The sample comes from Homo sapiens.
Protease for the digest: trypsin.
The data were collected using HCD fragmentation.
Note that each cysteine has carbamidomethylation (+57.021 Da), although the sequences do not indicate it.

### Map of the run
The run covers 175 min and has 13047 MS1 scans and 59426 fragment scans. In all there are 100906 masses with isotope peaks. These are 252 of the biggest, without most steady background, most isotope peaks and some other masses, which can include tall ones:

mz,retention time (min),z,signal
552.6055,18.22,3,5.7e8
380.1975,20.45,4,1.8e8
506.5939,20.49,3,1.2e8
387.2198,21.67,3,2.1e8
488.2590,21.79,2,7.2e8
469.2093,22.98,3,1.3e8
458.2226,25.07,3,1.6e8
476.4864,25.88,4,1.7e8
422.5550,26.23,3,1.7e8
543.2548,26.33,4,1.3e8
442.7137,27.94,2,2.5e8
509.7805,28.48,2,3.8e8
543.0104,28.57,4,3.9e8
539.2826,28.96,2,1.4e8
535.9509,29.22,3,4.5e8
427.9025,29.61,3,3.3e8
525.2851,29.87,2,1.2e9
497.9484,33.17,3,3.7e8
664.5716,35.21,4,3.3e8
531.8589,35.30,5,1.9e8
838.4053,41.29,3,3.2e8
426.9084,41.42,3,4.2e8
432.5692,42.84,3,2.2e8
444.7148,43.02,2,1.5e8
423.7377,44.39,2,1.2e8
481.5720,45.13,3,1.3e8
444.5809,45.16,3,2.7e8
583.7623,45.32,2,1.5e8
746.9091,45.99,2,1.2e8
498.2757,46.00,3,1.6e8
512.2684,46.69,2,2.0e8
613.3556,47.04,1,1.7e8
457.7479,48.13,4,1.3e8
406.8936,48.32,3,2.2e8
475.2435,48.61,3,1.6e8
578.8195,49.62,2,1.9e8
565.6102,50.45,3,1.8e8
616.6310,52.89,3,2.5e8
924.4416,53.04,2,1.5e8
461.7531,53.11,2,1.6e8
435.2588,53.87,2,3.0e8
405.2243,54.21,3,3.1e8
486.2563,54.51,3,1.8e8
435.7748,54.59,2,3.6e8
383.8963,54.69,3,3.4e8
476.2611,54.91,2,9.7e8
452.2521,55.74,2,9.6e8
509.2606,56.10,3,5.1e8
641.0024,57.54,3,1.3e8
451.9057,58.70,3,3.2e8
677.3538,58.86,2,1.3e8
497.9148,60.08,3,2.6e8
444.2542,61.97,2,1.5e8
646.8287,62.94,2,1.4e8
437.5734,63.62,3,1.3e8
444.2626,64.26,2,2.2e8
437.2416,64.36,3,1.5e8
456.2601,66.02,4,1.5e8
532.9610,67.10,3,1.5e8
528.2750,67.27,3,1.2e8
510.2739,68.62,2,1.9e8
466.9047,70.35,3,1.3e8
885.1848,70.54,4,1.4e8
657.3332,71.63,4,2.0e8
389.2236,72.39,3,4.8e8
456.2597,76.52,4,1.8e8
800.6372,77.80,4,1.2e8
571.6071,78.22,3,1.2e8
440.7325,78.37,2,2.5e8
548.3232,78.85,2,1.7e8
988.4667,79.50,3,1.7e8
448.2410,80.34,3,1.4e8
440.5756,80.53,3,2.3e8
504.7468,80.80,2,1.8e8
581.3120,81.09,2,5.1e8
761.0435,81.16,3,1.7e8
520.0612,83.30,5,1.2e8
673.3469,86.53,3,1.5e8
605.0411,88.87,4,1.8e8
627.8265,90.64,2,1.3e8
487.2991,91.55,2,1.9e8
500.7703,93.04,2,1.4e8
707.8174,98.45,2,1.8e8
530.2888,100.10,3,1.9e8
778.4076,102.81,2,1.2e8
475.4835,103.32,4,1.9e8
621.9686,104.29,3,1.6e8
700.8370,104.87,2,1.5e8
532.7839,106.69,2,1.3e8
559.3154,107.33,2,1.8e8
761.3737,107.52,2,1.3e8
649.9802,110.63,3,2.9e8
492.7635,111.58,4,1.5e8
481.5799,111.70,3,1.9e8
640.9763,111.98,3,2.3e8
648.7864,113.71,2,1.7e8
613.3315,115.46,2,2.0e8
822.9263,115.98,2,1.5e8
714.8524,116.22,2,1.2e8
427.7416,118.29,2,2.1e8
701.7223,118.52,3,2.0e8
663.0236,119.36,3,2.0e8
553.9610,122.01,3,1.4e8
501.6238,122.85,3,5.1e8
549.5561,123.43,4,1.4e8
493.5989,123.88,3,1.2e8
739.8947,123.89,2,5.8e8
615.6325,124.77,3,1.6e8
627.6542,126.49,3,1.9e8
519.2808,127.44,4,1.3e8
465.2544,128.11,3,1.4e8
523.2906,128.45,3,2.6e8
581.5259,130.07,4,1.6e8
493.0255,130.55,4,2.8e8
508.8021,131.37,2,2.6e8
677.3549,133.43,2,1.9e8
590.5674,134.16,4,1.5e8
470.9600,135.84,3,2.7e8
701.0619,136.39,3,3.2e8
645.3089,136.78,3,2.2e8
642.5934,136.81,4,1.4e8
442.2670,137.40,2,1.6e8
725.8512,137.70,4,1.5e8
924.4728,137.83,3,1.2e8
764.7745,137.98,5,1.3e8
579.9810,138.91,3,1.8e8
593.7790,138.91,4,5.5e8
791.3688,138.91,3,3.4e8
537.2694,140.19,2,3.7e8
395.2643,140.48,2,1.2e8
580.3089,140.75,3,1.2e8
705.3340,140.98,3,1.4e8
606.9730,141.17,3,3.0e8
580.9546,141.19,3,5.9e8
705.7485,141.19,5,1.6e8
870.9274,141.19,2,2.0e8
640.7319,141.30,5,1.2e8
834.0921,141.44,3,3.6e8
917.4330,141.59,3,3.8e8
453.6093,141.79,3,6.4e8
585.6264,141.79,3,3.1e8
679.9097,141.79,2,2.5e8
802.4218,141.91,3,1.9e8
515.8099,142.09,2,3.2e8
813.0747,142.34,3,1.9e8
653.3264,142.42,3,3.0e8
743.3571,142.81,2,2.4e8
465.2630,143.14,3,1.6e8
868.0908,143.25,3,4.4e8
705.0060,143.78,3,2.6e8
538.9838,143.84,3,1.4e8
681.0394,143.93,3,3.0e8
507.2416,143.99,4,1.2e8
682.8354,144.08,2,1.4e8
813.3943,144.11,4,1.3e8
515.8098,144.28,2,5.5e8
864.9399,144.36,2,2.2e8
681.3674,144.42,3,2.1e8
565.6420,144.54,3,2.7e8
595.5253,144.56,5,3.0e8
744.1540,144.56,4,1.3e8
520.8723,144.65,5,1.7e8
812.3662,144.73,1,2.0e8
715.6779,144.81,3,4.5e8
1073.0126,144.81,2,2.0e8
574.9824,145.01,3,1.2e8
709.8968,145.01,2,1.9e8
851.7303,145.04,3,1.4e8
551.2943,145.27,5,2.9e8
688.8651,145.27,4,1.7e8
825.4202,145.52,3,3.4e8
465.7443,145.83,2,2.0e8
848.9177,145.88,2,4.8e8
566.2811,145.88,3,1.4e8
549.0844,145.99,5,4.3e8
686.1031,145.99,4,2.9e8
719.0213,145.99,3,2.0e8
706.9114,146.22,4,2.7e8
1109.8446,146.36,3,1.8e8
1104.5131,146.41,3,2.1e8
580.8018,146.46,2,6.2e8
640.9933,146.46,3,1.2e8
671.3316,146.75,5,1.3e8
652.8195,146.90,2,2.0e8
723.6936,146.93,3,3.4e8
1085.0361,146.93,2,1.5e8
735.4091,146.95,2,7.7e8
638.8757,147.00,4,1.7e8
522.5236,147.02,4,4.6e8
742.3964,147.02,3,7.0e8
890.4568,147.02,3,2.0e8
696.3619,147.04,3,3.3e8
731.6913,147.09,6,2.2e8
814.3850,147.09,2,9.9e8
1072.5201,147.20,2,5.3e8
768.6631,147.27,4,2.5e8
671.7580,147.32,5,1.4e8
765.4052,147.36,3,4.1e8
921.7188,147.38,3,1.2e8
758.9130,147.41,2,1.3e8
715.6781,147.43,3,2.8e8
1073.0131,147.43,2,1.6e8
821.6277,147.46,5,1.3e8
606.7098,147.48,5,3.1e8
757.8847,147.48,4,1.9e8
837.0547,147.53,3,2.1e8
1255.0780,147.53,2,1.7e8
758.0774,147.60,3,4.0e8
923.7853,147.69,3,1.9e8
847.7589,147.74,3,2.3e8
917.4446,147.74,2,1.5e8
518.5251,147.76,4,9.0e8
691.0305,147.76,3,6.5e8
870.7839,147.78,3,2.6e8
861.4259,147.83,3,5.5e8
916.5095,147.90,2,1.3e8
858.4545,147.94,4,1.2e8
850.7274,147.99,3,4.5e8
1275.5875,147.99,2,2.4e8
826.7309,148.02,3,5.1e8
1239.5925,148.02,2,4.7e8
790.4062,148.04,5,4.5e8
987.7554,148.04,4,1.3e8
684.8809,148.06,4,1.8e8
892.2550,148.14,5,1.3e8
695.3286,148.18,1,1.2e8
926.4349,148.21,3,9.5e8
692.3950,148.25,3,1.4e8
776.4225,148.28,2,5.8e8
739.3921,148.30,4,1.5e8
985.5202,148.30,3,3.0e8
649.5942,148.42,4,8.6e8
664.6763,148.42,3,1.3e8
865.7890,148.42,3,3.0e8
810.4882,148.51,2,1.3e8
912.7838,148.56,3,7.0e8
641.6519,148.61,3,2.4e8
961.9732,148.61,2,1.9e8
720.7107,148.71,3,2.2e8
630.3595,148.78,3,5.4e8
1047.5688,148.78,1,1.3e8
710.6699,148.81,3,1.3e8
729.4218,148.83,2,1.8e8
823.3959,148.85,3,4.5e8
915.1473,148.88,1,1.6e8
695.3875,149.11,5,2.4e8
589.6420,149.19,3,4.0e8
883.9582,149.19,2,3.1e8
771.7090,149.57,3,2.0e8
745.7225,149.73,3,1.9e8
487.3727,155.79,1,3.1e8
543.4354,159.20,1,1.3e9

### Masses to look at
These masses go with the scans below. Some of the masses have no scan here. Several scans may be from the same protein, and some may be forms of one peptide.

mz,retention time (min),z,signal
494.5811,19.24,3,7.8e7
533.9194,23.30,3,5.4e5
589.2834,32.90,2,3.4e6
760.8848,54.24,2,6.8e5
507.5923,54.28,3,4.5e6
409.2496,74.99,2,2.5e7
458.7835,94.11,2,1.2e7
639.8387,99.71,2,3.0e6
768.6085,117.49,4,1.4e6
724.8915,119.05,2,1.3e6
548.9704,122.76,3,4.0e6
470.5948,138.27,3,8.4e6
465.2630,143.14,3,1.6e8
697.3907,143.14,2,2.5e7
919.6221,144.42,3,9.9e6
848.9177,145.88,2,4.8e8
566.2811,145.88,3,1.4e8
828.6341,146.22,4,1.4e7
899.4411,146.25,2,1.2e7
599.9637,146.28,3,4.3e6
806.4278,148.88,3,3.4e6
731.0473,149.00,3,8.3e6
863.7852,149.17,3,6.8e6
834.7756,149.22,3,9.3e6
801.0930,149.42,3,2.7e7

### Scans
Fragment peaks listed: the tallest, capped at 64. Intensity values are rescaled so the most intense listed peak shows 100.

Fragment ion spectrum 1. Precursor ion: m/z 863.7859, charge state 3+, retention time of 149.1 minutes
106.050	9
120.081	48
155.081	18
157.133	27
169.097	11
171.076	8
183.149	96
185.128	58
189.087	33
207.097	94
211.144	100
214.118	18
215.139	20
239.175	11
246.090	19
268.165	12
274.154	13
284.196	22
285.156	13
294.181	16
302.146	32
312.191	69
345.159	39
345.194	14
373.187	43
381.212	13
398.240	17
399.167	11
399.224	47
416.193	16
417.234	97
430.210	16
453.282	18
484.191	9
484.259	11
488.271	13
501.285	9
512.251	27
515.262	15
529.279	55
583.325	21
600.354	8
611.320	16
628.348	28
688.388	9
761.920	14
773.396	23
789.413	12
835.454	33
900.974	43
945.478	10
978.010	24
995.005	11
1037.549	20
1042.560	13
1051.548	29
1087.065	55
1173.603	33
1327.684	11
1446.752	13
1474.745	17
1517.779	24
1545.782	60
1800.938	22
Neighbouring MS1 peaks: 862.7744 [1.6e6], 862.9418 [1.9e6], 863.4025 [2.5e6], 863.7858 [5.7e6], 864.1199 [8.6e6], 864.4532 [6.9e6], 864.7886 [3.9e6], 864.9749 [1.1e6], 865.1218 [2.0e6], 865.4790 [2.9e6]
Call: LAVNMVPFPRLHFFMPGFAPLTS
Match confidence: 99%
Next best: none
Source protein: Tubulin beta-4A chain (TUBB4A, P04350) (or a close relative)
Explained peaks:
106.050 y_1
120.081 Imm-F
155.081 int(PG)
157.133 a_2
169.097 int(AP)
183.149 int(PL-CO)
185.128 b_2
189.087 y_2-H2O
207.097 y_2
211.144 int(PL)
214.118 int(VN)
215.139 int(LT)
246.090 int(NM)
284.196 b_3
285.156 int(AVN)
294.181 int(PLT-H2O)
312.191 int(PLT)
345.159 int(VNM)
373.187 int(PGFA)
381.212 b_4-NH3
398.240 b_4
399.224 y_4-H2O
416.193 int(AVNM)
417.234 y_4
488.271 y_5
501.285 a_5
512.251 b_5-NH3
529.279 b_5
583.325 int(PGFAPL)
600.354 a_6
611.320 b_6-NH3
628.348 b_6
688.388 b_12²⁺
761.920 b_13²⁺
789.413 y_8
835.454 b_14²⁺
900.974 b_15²⁺
978.010 b_17²⁺
1051.548 b_18²⁺
1087.065 b_19²⁺
1800.938 b_15

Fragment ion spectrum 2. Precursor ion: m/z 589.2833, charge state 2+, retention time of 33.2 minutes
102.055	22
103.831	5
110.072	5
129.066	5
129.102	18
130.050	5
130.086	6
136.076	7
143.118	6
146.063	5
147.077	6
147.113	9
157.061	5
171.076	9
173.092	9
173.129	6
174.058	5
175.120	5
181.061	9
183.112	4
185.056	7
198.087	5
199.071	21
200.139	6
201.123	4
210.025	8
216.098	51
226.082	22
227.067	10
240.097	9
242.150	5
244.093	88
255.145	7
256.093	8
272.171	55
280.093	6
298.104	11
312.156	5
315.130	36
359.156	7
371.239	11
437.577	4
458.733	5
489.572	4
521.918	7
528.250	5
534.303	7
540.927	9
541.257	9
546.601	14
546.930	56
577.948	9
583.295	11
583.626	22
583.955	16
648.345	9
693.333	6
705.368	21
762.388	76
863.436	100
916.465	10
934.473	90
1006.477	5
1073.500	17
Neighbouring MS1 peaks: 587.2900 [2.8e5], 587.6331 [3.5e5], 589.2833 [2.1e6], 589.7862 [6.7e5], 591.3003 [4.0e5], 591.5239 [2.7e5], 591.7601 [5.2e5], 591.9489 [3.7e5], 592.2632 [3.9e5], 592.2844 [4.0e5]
Call: NEATGGNYVPR
Match confidence: 99%
Next best: none
Source protein: Tubulin beta-4A chain (TUBB4A, P04350)
Explained peaks:
102.055 Imm-E
136.076 Imm-Y
173.092 int(AT)
175.120 y_1
216.098 a_2
226.082 b_2-H2O
227.067 b_2-NH3
244.093 b_2
255.145 y_2-NH3
272.171 y_2
298.104 b_3-NH3
315.130 b_3
359.156 int(EATG)
371.239 y_3
458.733 y_9-H2O²⁺
534.303 y_4
648.345 y_5
705.368 y_6
762.388 y_7
863.436 y_8
916.465 y_9-H2O
934.473 y_9

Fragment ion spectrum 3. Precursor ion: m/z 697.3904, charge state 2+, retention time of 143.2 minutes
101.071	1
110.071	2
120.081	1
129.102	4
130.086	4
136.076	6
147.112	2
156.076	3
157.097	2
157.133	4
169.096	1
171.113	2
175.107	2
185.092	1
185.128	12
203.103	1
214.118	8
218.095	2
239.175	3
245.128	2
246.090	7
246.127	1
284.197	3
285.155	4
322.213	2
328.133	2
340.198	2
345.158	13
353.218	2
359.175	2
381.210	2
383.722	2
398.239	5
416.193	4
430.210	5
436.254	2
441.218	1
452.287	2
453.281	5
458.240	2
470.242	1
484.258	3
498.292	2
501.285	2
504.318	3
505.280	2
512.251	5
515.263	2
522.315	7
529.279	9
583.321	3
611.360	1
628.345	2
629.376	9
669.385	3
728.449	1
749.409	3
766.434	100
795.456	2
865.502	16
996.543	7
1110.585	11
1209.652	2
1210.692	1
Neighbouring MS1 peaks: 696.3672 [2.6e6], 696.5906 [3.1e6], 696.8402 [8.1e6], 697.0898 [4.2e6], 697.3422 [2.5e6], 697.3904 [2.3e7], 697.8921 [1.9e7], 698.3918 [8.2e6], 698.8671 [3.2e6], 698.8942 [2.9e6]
Compared with scan 1, the neutral mass is about 1195.57 Da lighter. The peaks in common include scan 1's b_2, b_3, b_4, b_5 and b_6.
Call: LAVNMVPFPRLH
Match confidence: 99%
Next best: none
Source protein: Tubulin beta-4A chain (TUBB4A, P04350) (or a close relative)
Explained peaks:
110.071 Imm-H
120.081 Imm-F
156.076 y_1
157.133 a_2
171.113 int(AV)
185.128 b_2
214.118 int(VN)
218.095 int(NM-CO)
245.128 int(PF)
246.090 int(NM)
284.197 b_3
285.155 int(AVN)
345.158 int(VNM)
381.210 b_4-NH3
383.722 y_6²⁺
398.239 b_4
416.193 int(AVNM)
501.285 a_5
512.251 b_5-NH3
522.315 y_4
529.279 b_5
611.360 int(PFPRL)
628.345 b_6
669.385 y_5
749.409 y_6-NH3
766.434 y_6
865.502 y_7
996.543 y_8
1110.585 y_9
1209.652 y_10

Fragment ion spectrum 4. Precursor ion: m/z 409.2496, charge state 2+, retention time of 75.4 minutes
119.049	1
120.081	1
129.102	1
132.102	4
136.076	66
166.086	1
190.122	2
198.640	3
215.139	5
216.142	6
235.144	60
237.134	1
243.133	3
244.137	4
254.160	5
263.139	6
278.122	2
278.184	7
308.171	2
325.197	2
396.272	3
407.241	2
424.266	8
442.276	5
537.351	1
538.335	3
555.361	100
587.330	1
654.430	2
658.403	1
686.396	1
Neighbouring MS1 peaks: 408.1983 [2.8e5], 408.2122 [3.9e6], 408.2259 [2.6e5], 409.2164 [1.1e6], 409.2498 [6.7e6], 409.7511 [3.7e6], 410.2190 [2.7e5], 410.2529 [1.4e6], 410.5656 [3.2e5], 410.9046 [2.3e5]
Call: YVPRAVL
Match confidence: 90%
Next best: none
Source protein: Tubulin beta-4A chain (TUBB4A, P04350) (or a close relative)
Explained peaks:
132.102 y_1
136.076 Imm-Y
235.144 a_2
254.160 int(PR)
263.139 b_2
278.184 y_5²⁺
325.197 int(PRA)
424.266 int(VPRA)
538.335 y_5-NH3
555.361 y_5
587.330 b_5
654.430 y_6
658.403 a_6
686.396 b_6

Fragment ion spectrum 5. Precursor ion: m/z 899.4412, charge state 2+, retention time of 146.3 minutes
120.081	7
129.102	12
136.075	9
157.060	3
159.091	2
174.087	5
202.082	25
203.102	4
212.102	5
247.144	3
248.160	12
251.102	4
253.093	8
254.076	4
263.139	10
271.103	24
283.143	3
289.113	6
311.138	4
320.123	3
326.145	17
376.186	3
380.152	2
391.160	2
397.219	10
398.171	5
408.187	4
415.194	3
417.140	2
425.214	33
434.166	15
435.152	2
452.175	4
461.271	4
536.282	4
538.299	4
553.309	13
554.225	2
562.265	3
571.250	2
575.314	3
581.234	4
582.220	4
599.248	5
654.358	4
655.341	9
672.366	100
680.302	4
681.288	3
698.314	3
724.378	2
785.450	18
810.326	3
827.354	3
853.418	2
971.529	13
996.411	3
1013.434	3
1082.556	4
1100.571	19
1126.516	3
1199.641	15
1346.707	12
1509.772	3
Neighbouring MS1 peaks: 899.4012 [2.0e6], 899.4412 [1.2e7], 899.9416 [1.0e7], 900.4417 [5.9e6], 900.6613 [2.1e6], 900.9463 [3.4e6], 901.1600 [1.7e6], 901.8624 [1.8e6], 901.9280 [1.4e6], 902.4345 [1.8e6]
Call: NSSYFVEWIPNNVKT
Match confidence: 99%
Next best: none
Source protein: Tubulin beta-4A chain (TUBB4A, P04350) (or a close relative)
Explained peaks:
120.081 Imm-F
136.075 Imm-Y
159.091 Imm-W
174.087 a_2
202.082 b_2
212.102 int(PN)
247.144 int(FV)
248.160 y_2
251.102 int(SY)
271.103 b_3-H2O
283.143 int(YF-CO)
289.113 b_3
311.138 int(YF)
326.145 int(PNN)
376.186 int(FVE)
398.171 int(SYF)
415.194 int(VEW)
425.214 int(PNNV)
434.166 b_4-H2O
435.152 b_4-NH3
452.175 b_4
461.271 y_4
553.309 int(PNNVK)
562.265 int(FVEW)
571.250 a_5
575.314 y_5
581.234 b_5-H2O
582.220 b_5-NH3
599.248 b_5
654.358 y_6-H2O
655.341 y_6-NH3
672.366 y_6
680.302 b_6-H2O
681.288 b_6-NH3
698.314 b_6
785.450 y_7
810.326 b_7-NH3
827.354 b_7
971.529 y_8
996.411 b_8-NH3
1013.434 b_8
1082.556 y_9-H2O
1100.571 y_9
1126.516 b_9
1199.641 y_10
1346.707 y_11
1509.772 y_12

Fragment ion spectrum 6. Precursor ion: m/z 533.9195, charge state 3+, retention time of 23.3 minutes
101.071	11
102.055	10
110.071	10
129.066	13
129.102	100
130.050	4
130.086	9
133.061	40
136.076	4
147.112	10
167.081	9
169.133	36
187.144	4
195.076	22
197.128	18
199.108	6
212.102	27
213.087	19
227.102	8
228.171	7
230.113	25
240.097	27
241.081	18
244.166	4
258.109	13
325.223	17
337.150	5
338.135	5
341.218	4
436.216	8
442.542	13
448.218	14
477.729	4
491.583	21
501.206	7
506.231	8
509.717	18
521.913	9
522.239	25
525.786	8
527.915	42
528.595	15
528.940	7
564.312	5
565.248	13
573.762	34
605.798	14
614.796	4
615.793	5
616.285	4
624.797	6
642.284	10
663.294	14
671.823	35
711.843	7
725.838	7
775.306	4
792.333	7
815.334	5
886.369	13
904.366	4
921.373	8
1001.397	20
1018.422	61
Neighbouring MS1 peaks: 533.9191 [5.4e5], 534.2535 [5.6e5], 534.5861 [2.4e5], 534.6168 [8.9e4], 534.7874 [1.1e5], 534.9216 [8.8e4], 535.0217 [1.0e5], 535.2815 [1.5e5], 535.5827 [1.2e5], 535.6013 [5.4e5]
Call: QEPVKPEEGRDMAN
Match confidence: 99%
Next best: none
Source protein: Transforming protein RhoA (RHOA, P61586)
Explained peaks:
101.071 a_1
102.055 Imm-E
133.061 y_1
169.133 int(PV-CO)
197.128 int(PV)
199.108 int(EP-CO)
227.102 int(EP)
228.171 int(VK)
230.113 a_2
240.097 b_2-H2O
241.081 b_2-NH3
258.109 b_2
325.223 int(PVK)
337.150 b_3-H2O
338.135 b_3-NH3
436.216 b_4-H2O
448.218 y_12³⁺
501.206 y_9-NH3²⁺
509.717 y_9²⁺
527.915 parent-H2O³⁺
564.312 b_5-H2O
565.248 y_10-NH3²⁺
573.762 y_10²⁺
614.796 y_11-NH3²⁺
624.797 b_11-NH3²⁺
663.294 y_6
671.823 y_12²⁺
725.838 b_13-NH3²⁺
775.306 y_7-NH3
792.333 y_7
921.373 y_8
1001.397 y_9-NH3
1018.422 y_9

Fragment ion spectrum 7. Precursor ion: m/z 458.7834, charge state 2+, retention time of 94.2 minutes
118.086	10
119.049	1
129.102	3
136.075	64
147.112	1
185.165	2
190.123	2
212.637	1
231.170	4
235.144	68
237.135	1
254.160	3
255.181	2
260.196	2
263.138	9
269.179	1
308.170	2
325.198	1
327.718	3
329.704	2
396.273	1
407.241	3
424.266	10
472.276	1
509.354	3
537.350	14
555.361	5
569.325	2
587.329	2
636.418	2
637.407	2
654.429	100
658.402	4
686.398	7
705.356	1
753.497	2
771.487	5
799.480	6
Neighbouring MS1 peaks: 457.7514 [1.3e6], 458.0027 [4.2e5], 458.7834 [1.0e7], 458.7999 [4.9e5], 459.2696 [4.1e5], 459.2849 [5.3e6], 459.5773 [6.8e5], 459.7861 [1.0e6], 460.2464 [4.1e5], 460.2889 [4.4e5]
Compared with scan 4, this peptide measures about 99.07 Da heavier. The peaks in common include scan 4's b_2, b_5 and b_6. Moved by the same mass, divided by the ion's charge: that scan's y_1 to 231.170 (y_2 here), y_5 to 654.429 (y_6 here), y_5²⁺ to 327.718 (y_6²⁺ here), y_6 to 753.497 (y_7 here).
Call: YVPRAVLV
Match confidence: 95%
Next best: none
Source protein: Tubulin beta-4A chain (TUBB4A, P04350) (or a close relative)
Explained peaks:
118.086 y_1
136.075 Imm-Y
231.170 y_2
235.144 a_2
254.160 int(PR)
263.138 b_2
325.198 int(PRA)
327.718 y_6²⁺
424.266 int(VPRA)
537.350 int(PRAVL)
587.329 b_5
637.407 y_6-NH3
654.429 y_6
658.402 a_6
686.398 b_6
753.497 y_7
771.487 a_7
799.480 b_7

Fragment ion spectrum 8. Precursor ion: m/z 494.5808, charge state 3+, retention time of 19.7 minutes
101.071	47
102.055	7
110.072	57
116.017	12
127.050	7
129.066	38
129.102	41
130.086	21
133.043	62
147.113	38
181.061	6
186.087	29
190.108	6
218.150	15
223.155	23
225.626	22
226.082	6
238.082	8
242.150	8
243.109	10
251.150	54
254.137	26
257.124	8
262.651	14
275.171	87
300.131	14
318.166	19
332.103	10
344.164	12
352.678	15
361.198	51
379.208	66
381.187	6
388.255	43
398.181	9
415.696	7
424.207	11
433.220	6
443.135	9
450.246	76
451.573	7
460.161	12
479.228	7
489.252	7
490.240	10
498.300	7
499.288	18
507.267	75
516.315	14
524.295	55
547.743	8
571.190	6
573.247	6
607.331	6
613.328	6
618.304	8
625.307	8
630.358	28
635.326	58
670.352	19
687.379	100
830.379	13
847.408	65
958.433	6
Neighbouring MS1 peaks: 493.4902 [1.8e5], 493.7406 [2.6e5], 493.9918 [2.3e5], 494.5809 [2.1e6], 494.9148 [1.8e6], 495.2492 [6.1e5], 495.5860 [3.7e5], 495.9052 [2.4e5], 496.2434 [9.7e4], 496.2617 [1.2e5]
Call: HIQAGQCGNQIGAK
Match confidence: 50%
Next best: HLQAGQCGNQIGAK (confidence 50%)
I/L variants: identical fragment masses.
Source protein: Tubulin beta-4A chain (TUBB4A, P04350) (or a close relative)
Explained peaks (top candidate):
101.071 Imm-Q
110.072 Imm-H
129.066 int(AG)
129.102 y_1-H2O
130.086 y_1-NH3
133.043 Imm-C(cam)
147.113 y_1
186.087 int(GQ)
190.108 b_3²⁺
218.150 y_2
223.155 a_2
225.626 b_4²⁺
242.150 int(IQ)
243.109 int(NQ)
251.150 b_2
254.137 b_5²⁺
257.124 int(QAG)
275.171 y_3
300.131 int(GNQ)
318.166 b_6²⁺
332.103 int(CGN)
361.198 b_3-H2O
379.208 b_3
388.255 y_4
398.181 b_7²⁺
415.696 y_8-NH3²⁺
424.207 y_8²⁺
433.220 b_4-NH3
450.246 b_4
460.161 int(QCGN)
489.252 b_5-H2O
490.240 b_5-NH3
499.288 y_5-NH3
507.267 b_5
516.315 y_5
547.743 b_10²⁺
607.331 a_6
613.328 y_6-NH3
618.304 b_6-NH3
630.358 y_6
635.326 b_6
670.352 y_7-NH3
687.379 y_7
830.379 y_8-NH3
847.408 y_8
958.433 y_9-NH3

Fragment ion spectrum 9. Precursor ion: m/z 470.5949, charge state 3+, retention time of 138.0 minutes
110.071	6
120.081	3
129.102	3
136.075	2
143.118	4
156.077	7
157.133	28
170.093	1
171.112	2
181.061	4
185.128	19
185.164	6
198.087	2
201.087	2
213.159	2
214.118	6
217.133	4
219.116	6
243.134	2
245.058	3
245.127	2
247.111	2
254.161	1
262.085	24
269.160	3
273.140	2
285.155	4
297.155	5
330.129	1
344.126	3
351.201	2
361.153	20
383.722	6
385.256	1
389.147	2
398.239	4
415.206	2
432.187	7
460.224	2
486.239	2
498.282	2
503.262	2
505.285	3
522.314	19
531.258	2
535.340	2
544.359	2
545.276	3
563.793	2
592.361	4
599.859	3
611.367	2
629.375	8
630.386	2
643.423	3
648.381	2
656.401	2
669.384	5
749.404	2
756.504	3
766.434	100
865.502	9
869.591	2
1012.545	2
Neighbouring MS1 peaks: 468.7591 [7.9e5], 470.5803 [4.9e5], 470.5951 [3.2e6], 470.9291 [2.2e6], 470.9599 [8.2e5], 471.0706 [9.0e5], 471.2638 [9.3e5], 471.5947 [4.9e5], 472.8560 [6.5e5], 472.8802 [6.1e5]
Compared with scan 3, this peptide measures about 16.00 Da heavier. Recurring here: scan 3's b_2, b_4, y_1, y_4, y_5, y_6, y_6²⁺ and y_7. Moved by the same mass: scan 3's b_5 to 545.276, y_8 to 1012.545.
Call: LAVNM[Oxidation]VPFPRLH
Match confidence: 99%
Next best: none
Source protein: Tubulin beta-4A chain (TUBB4A, P04350) (or a close relative)
Explained peaks:
110.071 Imm-H
120.081 Imm-F
143.118 int(AV-CO)
156.077 y_1
157.133 a_2
171.112 int(AV)
185.128 b_2
214.118 int(VN)
217.133 int(PF-CO)
219.116 int(M[Oxidation]V-CO)
245.127 int(PF)
247.111 int(M[Oxidation]V)
254.161 int(PR)
262.085 int(NM[Oxidation])
269.160 y_2
285.155 int(AVN)
361.153 int(VNM[Oxidation])
383.722 y_6²⁺
398.239 b_4
460.224 int(VNM[Oxidation]V)
498.282 int(PFPR)
505.285 y_4-NH3
522.314 y_4
545.276 b_5
563.793 y_9²⁺
611.367 int(PFPRL)
669.384 y_5
749.404 y_6-NH3
766.434 y_6
865.502 y_7
1012.545 y_8

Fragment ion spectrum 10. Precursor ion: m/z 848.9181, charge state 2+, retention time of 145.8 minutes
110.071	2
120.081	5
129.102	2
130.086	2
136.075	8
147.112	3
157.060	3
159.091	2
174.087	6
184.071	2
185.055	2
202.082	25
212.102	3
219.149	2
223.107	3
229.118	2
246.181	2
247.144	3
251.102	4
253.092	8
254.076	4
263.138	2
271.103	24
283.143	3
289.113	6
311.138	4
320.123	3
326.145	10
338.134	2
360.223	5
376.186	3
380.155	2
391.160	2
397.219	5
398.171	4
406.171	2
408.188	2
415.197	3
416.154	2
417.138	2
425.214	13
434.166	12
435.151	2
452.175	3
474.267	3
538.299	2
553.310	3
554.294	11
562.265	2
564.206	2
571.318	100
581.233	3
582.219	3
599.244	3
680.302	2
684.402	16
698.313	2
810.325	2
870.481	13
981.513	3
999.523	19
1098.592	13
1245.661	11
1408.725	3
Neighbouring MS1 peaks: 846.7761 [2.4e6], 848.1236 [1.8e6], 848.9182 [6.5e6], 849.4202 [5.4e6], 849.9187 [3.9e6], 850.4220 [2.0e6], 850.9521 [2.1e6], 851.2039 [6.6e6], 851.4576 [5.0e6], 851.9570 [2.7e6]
Relative to scan 5, the neutral mass is about 101.05 Da lighter. The peaks in common include scan 5's b_2, b_3, b_4, b_5 and b_6. Shifted by that mass: that scan's y_2 to 147.112 (y_1 here), y_4 to 360.223 (y_3 here), y_5 to 474.267 (y_4 here), y_6 to 571.318 (y_5 here), y_7 to 684.402 (y_6 here).
Call: NSSYFVEWIPNNVK
Match confidence: 99%
Next best: none
Source protein: Tubulin beta-4A chain (TUBB4A, P04350) (or a close relative)
Explained peaks:
120.081 Imm-F
129.102 y_1-H2O
130.086 y_1-NH3
136.075 Imm-Y
147.112 y_1
159.091 Imm-W
174.087 a_2
184.071 b_2-H2O
185.055 b_2-NH3
202.082 b_2
212.102 int(PN)
219.149 int(FV-CO)
223.107 int(SY-CO)
229.118 int(VE)
246.181 y_2
247.144 int(FV)
251.102 int(SY)
271.103 b_3-H2O
283.143 int(YF-CO)
289.113 b_3
311.138 int(YF)
320.123 int(SSY-H2O)
326.145 int(PNN)
338.134 int(SSY)
360.223 y_3
376.186 int(FVE)
397.219 int(WIP)
398.171 int(SYF)
415.197 int(VEW)
425.214 int(PNNV)
434.166 b_4-H2O
435.151 b_4-NH3
452.175 b_4
474.267 y_4
554.294 y_5-NH3
562.265 int(FVEW)
571.318 y_5
581.233 b_5-H2O
582.219 b_5-NH3
599.244 b_5
680.302 b_6-H2O
684.402 y_6
698.313 b_6
810.325 b_7-NH3
870.481 y_7
981.513 y_8-H2O
999.523 y_8
1098.592 y_9
1245.661 y_10
1408.725 y_11

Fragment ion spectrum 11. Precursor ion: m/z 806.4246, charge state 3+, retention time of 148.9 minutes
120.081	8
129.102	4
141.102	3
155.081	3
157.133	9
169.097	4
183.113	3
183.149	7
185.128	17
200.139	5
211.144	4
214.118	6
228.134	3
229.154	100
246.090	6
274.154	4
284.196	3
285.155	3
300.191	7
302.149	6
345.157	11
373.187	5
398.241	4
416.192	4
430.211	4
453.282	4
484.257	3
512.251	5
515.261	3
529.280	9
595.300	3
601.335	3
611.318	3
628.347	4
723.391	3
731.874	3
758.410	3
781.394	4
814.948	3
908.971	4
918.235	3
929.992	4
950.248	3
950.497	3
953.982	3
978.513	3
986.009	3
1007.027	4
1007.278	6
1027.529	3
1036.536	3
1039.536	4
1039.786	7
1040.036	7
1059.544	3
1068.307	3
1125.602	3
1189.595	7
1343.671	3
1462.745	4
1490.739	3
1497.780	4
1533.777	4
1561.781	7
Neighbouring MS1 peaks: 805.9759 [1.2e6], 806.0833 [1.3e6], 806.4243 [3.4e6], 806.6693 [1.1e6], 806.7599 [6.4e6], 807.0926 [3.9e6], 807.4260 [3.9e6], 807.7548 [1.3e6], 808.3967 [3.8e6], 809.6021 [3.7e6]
Relative to scan 1, the neutral mass is about 172.08 Da lighter. Shared peaks include scan 1's b_2, b_3, b_4, b_5 and b_6.
Call: LAVNMVPFPRLHFFM[Oxidation]PGFAPL
Match confidence: 70%
Next best: LAVNMVP[Oxidation]FPRLHFFMPGFAPL (confidence 15%); LAVNMVPFP[Oxidation]RLHFFMPGFAPL (confidence 10%)
The site of the modification is ambiguous.
Source protein: Tubulin beta-4A chain (TUBB4A, P04350) (or a close relative)
Explained peaks (top candidate):
120.081 Imm-F
141.102 int(AP-CO)
155.081 int(PG)
157.133 a_2
169.097 int(AP)
185.128 b_2
211.144 y_2-H2O
214.118 int(VN)
229.154 y_2
246.090 int(NM)
284.196 b_3
285.155 int(AVN)
300.191 y_3
302.149 int(PGF)
345.157 int(VNM)
373.187 int(PGFA)
398.241 b_4
416.192 int(AVNM)
512.251 b_5-NH3
529.280 b_5
601.335 y_6
611.318 b_6-NH3
628.347 b_6
908.971 b_15²⁺
978.513 y_9-CH4SO
986.009 b_17²⁺
1059.544 b_18²⁺

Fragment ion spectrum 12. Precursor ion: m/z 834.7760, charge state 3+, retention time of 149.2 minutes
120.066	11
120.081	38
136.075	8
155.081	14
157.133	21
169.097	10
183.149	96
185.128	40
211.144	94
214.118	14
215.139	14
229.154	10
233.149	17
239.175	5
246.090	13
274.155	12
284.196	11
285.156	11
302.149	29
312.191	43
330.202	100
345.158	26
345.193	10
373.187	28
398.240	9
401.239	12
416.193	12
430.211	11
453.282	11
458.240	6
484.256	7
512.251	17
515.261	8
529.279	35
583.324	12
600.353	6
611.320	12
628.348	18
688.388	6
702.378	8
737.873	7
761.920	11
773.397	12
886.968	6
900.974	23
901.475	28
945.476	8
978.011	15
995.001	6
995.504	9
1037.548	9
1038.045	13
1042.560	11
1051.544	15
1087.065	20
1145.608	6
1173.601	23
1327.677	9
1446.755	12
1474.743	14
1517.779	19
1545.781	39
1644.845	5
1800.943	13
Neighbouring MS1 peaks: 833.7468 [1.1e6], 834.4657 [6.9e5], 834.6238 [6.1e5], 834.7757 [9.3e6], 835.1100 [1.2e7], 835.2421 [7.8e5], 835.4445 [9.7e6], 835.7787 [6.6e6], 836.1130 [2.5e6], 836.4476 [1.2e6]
Against scan 1, this peptide measures about 87.03 Da lighter. Shared peaks include scan 1's b_6, b_12²⁺, b_13²⁺, b_15, b_15²⁺, b_17²⁺, b_18²⁺ and b_19²⁺. Shifted by that mass: scan 1's y_2 to 120.066 (y_1 here), y_4 to 330.202 (y_3 here), y_5 to 401.239 (y_4 here), y_8 to 702.378 (y_7 here).
Call: LAVNMVPFPRLHFFMPGFAPLT
Match confidence: 99%
Next best: none
Source protein: Tubulin beta-4A chain (TUBB4A, P04350) (or a close relative)
Explained peaks:
120.066 y_1
120.081 Imm-F
155.081 int(PG)
157.133 a_2
169.097 int(AP)
183.149 int(PL-CO)
185.128 b_2
211.144 int(PL)
214.118 int(VN)
215.139 y_2-H2O
233.149 y_2
246.090 int(NM)
284.196 b_3
285.156 int(AVN)
302.149 int(PGF)
312.191 y_3-H2O
330.202 y_3
345.158 int(VNM)
373.187 int(PGFA)
398.240 b_4
401.239 y_4
416.193 int(AVNM)
512.251 b_5-NH3
529.279 b_5
583.324 int(PGFAPL)
600.353 a_6
611.320 b_6-NH3
628.348 b_6
688.388 b_12²⁺
702.378 y_7
761.920 b_13²⁺
900.974 b_15²⁺
901.475 b_15²⁺ M+1
978.011 b_17²⁺
1051.544 b_18²⁺
1087.065 b_19²⁺
1800.943 b_15

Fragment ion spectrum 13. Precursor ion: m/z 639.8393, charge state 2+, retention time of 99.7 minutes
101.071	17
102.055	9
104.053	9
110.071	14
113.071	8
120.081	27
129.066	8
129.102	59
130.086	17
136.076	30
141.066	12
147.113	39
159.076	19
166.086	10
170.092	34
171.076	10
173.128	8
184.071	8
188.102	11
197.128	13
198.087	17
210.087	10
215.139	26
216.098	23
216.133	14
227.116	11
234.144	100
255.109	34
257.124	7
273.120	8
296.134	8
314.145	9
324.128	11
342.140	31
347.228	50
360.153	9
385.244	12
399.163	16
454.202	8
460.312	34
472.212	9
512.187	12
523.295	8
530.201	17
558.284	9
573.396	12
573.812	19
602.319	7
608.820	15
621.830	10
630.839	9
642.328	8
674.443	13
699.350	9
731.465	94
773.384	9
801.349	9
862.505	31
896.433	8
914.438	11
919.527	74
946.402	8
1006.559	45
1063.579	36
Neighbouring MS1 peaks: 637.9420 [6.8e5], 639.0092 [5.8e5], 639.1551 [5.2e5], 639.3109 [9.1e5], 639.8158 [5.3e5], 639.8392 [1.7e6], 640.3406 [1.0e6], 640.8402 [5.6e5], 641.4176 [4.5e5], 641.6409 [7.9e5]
Call: GGTGSGMGTLLISK
Match confidence: 50%
Next best: GGTGSGMGTLLLSK (confidence 50%)
I/L variants: identical fragment masses.
Source protein: Tubulin beta-4A chain (TUBB4A, P04350) (or a close relative)
Explained peaks (top candidate):
104.053 Imm-M
129.102 y_1-H2O
130.086 y_1-NH3
141.066 int(GT-H2O)
147.113 y_1
159.076 int(GT)
188.102 a_3
197.128 int(TL-H2O)
198.087 b_3-H2O
215.139 int(TL)
216.098 b_3
216.133 y_2-H2O
234.144 y_2
255.109 b_4-H2O
273.120 b_4
342.140 b_5-H2O
347.228 y_3
360.153 b_5
385.244 int(GTLL)
399.163 b_6-H2O
460.312 y_4
530.201 b_7-H2O
573.396 y_5
573.812 y_12-H2O²⁺
602.319 y_13-H2O²⁺
630.839 parent-H2O²⁺
674.443 y_6
731.465 y_7
801.349 b_10-H2O
862.505 y_8
914.438 b_11-H2O
919.527 y_9
1006.559 y_10
1063.579 y_11

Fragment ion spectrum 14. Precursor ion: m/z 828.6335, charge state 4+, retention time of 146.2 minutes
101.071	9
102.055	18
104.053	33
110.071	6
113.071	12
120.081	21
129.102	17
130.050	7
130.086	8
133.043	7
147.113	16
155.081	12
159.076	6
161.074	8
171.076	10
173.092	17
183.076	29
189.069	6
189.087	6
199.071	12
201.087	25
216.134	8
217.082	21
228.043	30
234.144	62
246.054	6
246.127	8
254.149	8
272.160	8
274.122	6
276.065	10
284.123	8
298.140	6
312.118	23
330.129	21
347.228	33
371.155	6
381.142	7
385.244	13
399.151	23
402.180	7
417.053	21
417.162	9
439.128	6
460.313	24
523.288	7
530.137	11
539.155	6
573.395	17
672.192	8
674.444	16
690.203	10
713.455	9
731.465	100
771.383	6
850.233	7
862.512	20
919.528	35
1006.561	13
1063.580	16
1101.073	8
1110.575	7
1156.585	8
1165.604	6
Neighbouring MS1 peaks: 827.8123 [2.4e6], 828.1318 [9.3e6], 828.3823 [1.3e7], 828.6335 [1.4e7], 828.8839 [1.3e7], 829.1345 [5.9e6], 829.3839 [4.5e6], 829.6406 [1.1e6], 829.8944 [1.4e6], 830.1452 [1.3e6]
Call: EAESCDCLQGFQLTHSLGGGTGSGMGTLLISK
Match confidence: 70%
Next best: EAESCDCLQGFQLTHSLGGGTGSGMGTLLLSK (confidence 15%)
I/L variants: identical fragment masses.
Source protein: Tubulin beta-4A chain (TUBB4A, P04350) (or a close relative)
Explained peaks (top candidate):
101.071 Imm-Q
102.055 a_1
104.053 Imm-M
110.071 Imm-H
120.081 Imm-F
129.102 y_1-H2O
130.086 y_1-NH3
133.043 Imm-C(cam)
147.113 y_1
159.076 int(GT)
161.074 int(GM-CO)
173.092 a_2
183.076 b_2-H2O
189.069 int(GM)
189.087 int(ES-CO)
199.071 int(ES-H2O)
201.087 b_2
216.134 y_2-H2O
217.082 int(ES)
234.144 y_2
246.127 int(CL-CO)
254.149 int(GTL-H2O)
272.160 int(GTL)
274.122 int(CL)
276.065 int(CD)
312.118 b_3-H2O
330.129 b_3
347.228 y_3
385.244 int(GTLL)
399.151 b_4-H2O
402.180 int(CLQ)
417.162 b_4
460.313 y_4
523.288 y_11-H2O²⁺
573.395 y_5
674.444 y_6
713.455 y_7-H2O
731.465 y_7
862.512 y_8
919.528 y_9
1006.561 y_10
1063.580 y_11
1101.073 y_23-H2O²⁺

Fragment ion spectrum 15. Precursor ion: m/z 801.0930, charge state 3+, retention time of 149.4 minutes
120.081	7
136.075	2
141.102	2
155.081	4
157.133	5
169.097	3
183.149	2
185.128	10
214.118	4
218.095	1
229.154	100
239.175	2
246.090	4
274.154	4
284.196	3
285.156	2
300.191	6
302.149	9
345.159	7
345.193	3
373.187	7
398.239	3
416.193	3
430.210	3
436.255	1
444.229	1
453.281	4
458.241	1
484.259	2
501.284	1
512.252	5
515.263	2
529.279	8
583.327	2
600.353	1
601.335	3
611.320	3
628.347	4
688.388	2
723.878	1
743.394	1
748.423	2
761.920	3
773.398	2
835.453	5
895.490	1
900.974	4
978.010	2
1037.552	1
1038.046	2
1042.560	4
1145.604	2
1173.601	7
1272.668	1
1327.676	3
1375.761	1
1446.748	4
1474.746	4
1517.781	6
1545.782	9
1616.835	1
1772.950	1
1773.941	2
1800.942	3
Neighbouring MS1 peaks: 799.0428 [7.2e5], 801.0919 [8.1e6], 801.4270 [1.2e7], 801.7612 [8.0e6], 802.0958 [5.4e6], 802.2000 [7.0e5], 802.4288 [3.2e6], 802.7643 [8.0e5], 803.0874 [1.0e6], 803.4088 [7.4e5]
Against scan 12, the neutral mass is about 101.05 Da lighter. Shared peaks include that scan's b_4, b_5, b_6, b_12²⁺, b_13²⁺, b_15, b_15²⁺ and b_17²⁺. Shifted by that mass: that scan's y_3 to 229.154 (y_2 here), y_4 to 300.191 (y_3 here), y_7 to 601.335 (y_6 here).
Call: LAVNMVPFPRLHFFMPGFAPL
Match confidence: 99%
Next best: none
Source protein: Tubulin beta-4A chain (TUBB4A, P04350) (or a close relative)
Explained peaks:
120.081 Imm-F
141.102 int(AP-CO)
155.081 int(PG)
157.133 a_2
169.097 int(AP)
185.128 b_2
214.118 int(VN)
218.095 int(NM-CO)
229.154 y_2
246.090 int(NM)
284.196 b_3
285.156 int(AVN)
300.191 y_3
302.149 int(PGF)
345.159 int(VNM)
373.187 int(PGFA)
398.239 b_4
416.193 int(AVNM)
444.229 int(VNMV)
501.284 a_5
512.252 b_5-NH3
529.279 b_5
600.353 a_6
601.335 y_6
611.320 b_6-NH3
628.347 b_6
688.388 b_12²⁺
748.423 int(PFPRLH)
761.920 b_13²⁺
835.453 b_14²⁺
900.974 b_15²⁺
978.010 b_17²⁺
1375.761 b_12
1772.950 a_15
1773.941 y_15
1800.942 b_15

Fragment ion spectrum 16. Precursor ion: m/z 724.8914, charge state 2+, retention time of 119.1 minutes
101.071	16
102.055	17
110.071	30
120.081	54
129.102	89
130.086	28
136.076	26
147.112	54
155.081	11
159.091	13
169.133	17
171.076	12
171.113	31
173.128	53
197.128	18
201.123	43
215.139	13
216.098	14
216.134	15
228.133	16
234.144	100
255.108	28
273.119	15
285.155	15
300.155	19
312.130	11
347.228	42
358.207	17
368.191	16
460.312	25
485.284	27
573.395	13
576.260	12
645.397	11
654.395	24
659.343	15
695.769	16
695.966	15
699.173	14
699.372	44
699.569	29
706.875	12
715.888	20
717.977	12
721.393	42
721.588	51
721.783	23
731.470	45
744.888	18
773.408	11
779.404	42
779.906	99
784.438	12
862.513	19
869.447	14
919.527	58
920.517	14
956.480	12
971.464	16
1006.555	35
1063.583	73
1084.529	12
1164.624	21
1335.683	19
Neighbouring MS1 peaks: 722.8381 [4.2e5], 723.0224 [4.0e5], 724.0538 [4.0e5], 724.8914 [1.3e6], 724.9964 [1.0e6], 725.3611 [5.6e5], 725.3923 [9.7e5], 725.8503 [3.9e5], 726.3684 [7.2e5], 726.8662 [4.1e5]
Call: LGGGTGSGMGTLLISK
Match confidence: 50%
Next best: LGGGTGSGMGTLLLSK (confidence 50%)
I/L variants: identical fragment masses.
Source protein: Tubulin beta-4A chain (TUBB4A, P04350) (or a close relative)
Explained peaks (top candidate):
129.102 y_1-H2O
130.086 y_1-NH3
147.112 y_1
171.113 b_2
216.098 int(GGT)
216.134 y_2-H2O
228.133 b_3
234.144 y_2
273.119 int(GGGT)
285.155 b_4
347.228 y_3
368.191 b_5-H2O
460.312 y_4
573.395 y_5
659.343 y_15-H2O²⁺
715.888 parent-H2O²⁺
731.470 y_7
919.527 y_9
971.464 b_12-H2O
1006.555 y_10
1063.583 y_11
1164.624 y_12
1335.683 y_15

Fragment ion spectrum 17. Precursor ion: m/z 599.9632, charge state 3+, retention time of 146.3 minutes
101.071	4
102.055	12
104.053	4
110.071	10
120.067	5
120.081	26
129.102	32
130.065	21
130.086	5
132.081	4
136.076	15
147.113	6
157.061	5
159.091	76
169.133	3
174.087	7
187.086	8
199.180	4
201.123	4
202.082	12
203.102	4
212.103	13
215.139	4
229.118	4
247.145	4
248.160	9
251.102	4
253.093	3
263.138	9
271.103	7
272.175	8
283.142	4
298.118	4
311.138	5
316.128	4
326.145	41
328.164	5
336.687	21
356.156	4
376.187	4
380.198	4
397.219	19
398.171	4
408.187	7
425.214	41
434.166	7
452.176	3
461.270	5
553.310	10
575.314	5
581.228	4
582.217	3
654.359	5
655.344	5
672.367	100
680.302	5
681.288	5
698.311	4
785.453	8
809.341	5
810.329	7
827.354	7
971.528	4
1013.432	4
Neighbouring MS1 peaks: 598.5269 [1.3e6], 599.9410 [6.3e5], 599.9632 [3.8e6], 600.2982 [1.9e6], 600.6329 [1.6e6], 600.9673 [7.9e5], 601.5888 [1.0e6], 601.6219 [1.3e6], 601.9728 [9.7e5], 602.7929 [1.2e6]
Same neutral mass as scan 5, in a different charge state and at about the same time. Recurring here: that scan's b_7, b_8, y_2, y_4, y_5, y_6, y_7 and y_8.
Call: NSSYFVEWIPNNVKT
Match confidence: 99%
Next best: none
Source protein: Tubulin beta-4A chain (TUBB4A, P04350) (or a close relative)
Explained peaks:
102.055 y_1-H2O
120.067 y_1
120.081 Imm-F
136.076 Imm-Y
159.091 Imm-W
174.087 a_2
201.123 int(VE-CO)
202.082 b_2
212.103 int(PN)
229.118 int(VE)
247.145 int(FV)
248.160 y_2
251.102 int(SY)
271.103 b_3-H2O
283.142 int(YF-CO)
298.118 int(EW-H2O)
311.138 int(YF)
316.128 int(EW)
326.145 int(PNN)
336.687 y_6²⁺
376.187 int(FVE)
398.171 int(SYF)
425.214 int(PNNV)
434.166 b_4-H2O
452.176 b_4
461.270 y_4
553.310 int(PNNVK)
575.314 y_5
581.228 b_5-H2O
582.217 b_5-NH3
654.359 y_6-H2O
655.344 y_6-NH3
672.367 y_6
680.302 b_6-H2O
681.288 b_6-NH3
698.311 b_6
785.453 y_7
809.341 b_7-H2O
810.329 b_7-NH3
827.354 b_7
971.528 y_8
1013.432 b_8

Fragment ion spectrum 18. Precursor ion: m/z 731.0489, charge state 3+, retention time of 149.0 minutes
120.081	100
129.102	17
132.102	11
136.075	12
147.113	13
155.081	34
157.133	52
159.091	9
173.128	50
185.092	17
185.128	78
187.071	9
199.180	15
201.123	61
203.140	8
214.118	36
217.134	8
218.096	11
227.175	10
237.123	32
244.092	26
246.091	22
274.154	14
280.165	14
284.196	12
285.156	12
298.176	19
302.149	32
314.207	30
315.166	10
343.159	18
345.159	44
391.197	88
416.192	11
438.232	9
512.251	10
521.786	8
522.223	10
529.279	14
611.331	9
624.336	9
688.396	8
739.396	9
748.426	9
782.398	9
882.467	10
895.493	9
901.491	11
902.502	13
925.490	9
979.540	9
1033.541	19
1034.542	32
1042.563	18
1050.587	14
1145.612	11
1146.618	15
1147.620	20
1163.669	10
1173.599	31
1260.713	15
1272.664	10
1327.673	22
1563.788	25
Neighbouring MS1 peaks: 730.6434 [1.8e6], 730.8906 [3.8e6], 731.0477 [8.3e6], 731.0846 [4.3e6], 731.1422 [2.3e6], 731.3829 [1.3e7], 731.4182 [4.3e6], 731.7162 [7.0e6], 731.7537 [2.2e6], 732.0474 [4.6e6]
Relative to scan 15, this peptide measures about 210.13 Da lighter. Shared peaks include that scan's b_2, b_3 and b_5. Moved by the same mass: scan 15's y_6 to 391.197 (y_4 here), y_15 to 1563.788 (y_13 here).
Call: LAVNMVPFPRLHFFMPGFA
Match confidence: 90%
Next best: none
Source protein: Tubulin beta-4A chain (TUBB4A, P04350) (or a close relative)
Explained peaks:
120.081 Imm-F
157.133 a_2
185.128 b_2
237.123 y_2
284.196 b_3
285.156 int(AVN)
302.149 int(PGF)
345.159 int(VNM)
391.197 y_4
416.192 int(AVNM)
512.251 b_5-NH3
529.279 b_5
748.426 int(PFPRLH)
782.398 y_13²⁺
1563.788 y_13

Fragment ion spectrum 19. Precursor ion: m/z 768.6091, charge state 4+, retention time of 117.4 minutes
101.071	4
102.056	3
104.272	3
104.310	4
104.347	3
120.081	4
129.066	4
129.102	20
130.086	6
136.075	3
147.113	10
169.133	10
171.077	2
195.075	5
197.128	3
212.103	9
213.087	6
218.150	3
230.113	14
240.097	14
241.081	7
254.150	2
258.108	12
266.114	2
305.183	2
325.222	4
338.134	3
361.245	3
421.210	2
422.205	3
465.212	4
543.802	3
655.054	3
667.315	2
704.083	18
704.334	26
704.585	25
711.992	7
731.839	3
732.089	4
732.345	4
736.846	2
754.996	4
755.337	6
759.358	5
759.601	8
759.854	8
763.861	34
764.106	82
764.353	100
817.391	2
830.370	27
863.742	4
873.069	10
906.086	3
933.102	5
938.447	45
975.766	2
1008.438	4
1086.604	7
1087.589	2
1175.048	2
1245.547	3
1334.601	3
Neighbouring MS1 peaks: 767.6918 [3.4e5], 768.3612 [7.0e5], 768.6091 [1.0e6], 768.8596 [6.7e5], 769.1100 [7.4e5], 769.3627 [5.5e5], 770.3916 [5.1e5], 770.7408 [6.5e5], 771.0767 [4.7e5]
Call: QEPVKPEEGRDMANRIGAFGYMECSAK at M+1
Match confidence: 80%
Next best: QEPVKPEEGRDMAN[Deamidated]RIGAFGYMECSAK (confidence 10%)
A deamidated peptide is hard to tell from a heavier isotope of the unmodified one.
Source protein: Transforming protein RhoA (RHOA, P61586)
Explained peaks (top candidate):
101.071 a_1
102.056 Imm-E
120.081 Imm-F
129.066 int(GA)
129.102 y_1-H2O
130.086 y_1-NH3
136.075 Imm-Y
147.113 y_1
169.133 int(PV-CO)
197.128 int(PV)
218.150 y_2
230.113 a_2
240.097 b_2-H2O
241.081 b_2-NH3
258.108 b_2
305.183 y_3
325.222 int(PVK)
338.134 b_3-NH3
465.212 y_4
704.083 y_25⁴⁺
704.334 y_25⁴⁺ M+1
704.585 y_25⁴⁺ M+2
711.992 y_19³⁺
763.861 parent-H2O⁴⁺
764.106 parent-NH3⁴⁺
764.353 parent-NH3⁴⁺ M+1
830.370 y_22³⁺
873.069 y_23³⁺
906.086 y_24³⁺
938.447 y_25³⁺

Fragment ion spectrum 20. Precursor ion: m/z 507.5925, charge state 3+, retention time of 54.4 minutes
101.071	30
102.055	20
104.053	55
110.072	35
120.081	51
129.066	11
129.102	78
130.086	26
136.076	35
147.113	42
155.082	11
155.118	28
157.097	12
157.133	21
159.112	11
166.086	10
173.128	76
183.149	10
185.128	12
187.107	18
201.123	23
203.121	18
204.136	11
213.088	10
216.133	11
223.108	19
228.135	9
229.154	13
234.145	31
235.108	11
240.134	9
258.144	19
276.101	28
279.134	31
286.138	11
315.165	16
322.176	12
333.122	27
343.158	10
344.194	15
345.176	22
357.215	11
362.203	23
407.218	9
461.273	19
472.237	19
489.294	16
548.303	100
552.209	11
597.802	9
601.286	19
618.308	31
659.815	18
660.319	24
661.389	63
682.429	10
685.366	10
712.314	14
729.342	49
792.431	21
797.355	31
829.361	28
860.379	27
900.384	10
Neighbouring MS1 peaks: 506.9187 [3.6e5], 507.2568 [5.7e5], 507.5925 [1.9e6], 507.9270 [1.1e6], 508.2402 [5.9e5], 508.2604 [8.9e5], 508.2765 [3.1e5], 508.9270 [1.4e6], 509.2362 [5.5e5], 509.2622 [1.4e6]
Call: KEVDEQMLSVQSK
Match confidence: 99%
Next best: none
Source protein: Tubulin beta-4A chain (TUBB4A, P04350)
Explained peaks:
101.071 Imm-Q
102.055 Imm-E
104.053 Imm-M
129.102 y_1-H2O
130.086 y_1-NH3
147.113 y_1
216.133 y_2-H2O
234.145 y_2
240.134 b_2-H2O
258.144 b_2
315.165 int(SVQ)
344.194 y_3-H2O
345.176 y_3-NH3
357.215 b_3
362.203 y_3
461.273 y_4
472.237 b_4
548.303 y_5
601.286 b_5
661.389 y_6
712.314 b_6-NH3
729.342 b_6
792.431 y_7
860.379 b_7

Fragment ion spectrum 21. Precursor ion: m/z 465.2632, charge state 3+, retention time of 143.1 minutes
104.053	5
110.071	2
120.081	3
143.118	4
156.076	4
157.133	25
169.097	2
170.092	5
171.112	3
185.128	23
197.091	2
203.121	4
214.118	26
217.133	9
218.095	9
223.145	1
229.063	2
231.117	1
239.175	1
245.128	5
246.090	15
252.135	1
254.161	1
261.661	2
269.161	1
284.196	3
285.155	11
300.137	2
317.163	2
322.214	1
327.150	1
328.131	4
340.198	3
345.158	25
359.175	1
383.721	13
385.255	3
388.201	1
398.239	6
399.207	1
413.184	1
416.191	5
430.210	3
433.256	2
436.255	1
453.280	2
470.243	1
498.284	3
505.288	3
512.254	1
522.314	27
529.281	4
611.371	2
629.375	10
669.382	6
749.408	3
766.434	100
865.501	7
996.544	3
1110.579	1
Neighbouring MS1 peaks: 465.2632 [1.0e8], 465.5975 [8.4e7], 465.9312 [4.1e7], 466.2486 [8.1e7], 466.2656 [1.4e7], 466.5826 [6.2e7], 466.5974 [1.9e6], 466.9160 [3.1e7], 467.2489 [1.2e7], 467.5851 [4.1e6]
The same neutral mass as scan 3, at another charge and at about the same time. Shared peaks include that scan's y_1, y_4, y_5, y_6, y_6²⁺, y_7, y_8 and y_9.
Call: LAVNMVPFPRLH
Match confidence: 99%
Next best: none
Source protein: Tubulin beta-4A chain (TUBB4A, P04350) (or a close relative)
Explained peaks:
104.053 Imm-M
110.071 Imm-H
120.081 Imm-F
143.118 int(AV-CO)
156.076 y_1
157.133 a_2
171.112 int(AV)
185.128 b_2
203.121 int(MV-CO)
214.118 int(VN)
217.133 int(PF-CO)
218.095 int(NM-CO)
231.117 int(MV)
245.128 int(PF)
246.090 int(NM)
254.161 int(PR)
261.661 y_4²⁺
269.161 y_2
284.196 b_3
285.155 int(AVN)
345.158 int(VNM)
383.721 y_6²⁺
398.239 b_4
433.256 y_7²⁺
498.284 int(PFPR)
505.288 y_4-NH3
512.254 b_5-NH3
522.314 y_4
529.281 b_5
669.382 y_5
749.408 y_6-NH3
766.434 y_6
865.501 y_7
996.544 y_8
1110.579 y_9

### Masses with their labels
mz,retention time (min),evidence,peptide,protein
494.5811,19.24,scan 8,HIQAGQCGNQIGAK (I or L uncertain),TUBB4A (or a close relative)
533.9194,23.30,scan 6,QEPVKPEEGRDMAN,RHOA
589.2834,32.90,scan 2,NEATGGNYVPR,TUBB4A
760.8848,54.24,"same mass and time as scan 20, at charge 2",KEVDEQMLSVQSK,TUBB4A
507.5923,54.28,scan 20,KEVDEQMLSVQSK,TUBB4A
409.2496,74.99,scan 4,YVPRAVL,TUBB4A (or a close relative)
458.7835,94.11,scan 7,YVPRAVLV,TUBB4A (or a close relative)
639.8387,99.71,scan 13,GGTGSGMGTLLISK (I or L uncertain),TUBB4A (or a close relative)
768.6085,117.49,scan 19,QEPVKPEEGRDMANRIGAFGYMECSAK at M+1 (uncertain),RHOA
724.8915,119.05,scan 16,LGGGTGSGMGTLLISK (I or L uncertain),TUBB4A (or a close relative)
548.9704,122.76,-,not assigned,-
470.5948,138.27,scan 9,LAVNM[Oxidation]VPFPRLH,TUBB4A (or a close relative)
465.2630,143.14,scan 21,LAVNMVPFPRLH,TUBB4A (or a close relative)
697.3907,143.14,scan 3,LAVNMVPFPRLH,TUBB4A (or a close relative)
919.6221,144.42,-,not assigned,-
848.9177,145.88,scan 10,NSSYFVEWIPNNVK,TUBB4A (or a close relative)
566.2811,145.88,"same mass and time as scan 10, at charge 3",NSSYFVEWIPNNVK,TUBB4A (or a close relative)
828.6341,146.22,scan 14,EAESCDCLQGFQLTHSLGGGTGSGMGTLLISK (I or L uncertain),TUBB4A (or a close relative)
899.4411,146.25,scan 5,NSSYFVEWIPNNVKT,TUBB4A (or a close relative)
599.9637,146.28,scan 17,NSSYFVEWIPNNVKT,TUBB4A (or a close relative)
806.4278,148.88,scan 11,LAVNMVPFPRLHFFM[Oxidation]PGFAPL (site uncertain),TUBB4A (or a close relative)
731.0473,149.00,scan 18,LAVNMVPFPRLHFFMPGFA,TUBB4A (or a close relative)
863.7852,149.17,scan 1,LAVNMVPFPRLHFFMPGFAPLTS,TUBB4A (or a close relative)
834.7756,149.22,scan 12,LAVNMVPFPRLHFFMPGFAPLT,TUBB4A (or a close relative)
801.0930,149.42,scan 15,LAVNMVPFPRLHFFMPGFAPL,TUBB4A (or a close relative)

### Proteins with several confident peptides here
- Scans 1, 2, 3, 4, 5, 7, 8, 9, 10, 11, 12, 13, 14, 15, 16, 17, 18, 20 and 21: 15 peptides of Tubulin beta-4A chain (TUBB4A, P04350). These scans cover residues 6-19, 52-66, 123-154, 253-275 and 324-351 of its 444 residues. 13 of the peptides could also come from a close relative.
- Scans 6 and 19: 2 peptides of Transforming protein RhoA (RHOA, P61586). These scans cover residues 136-162 of its 193 residues.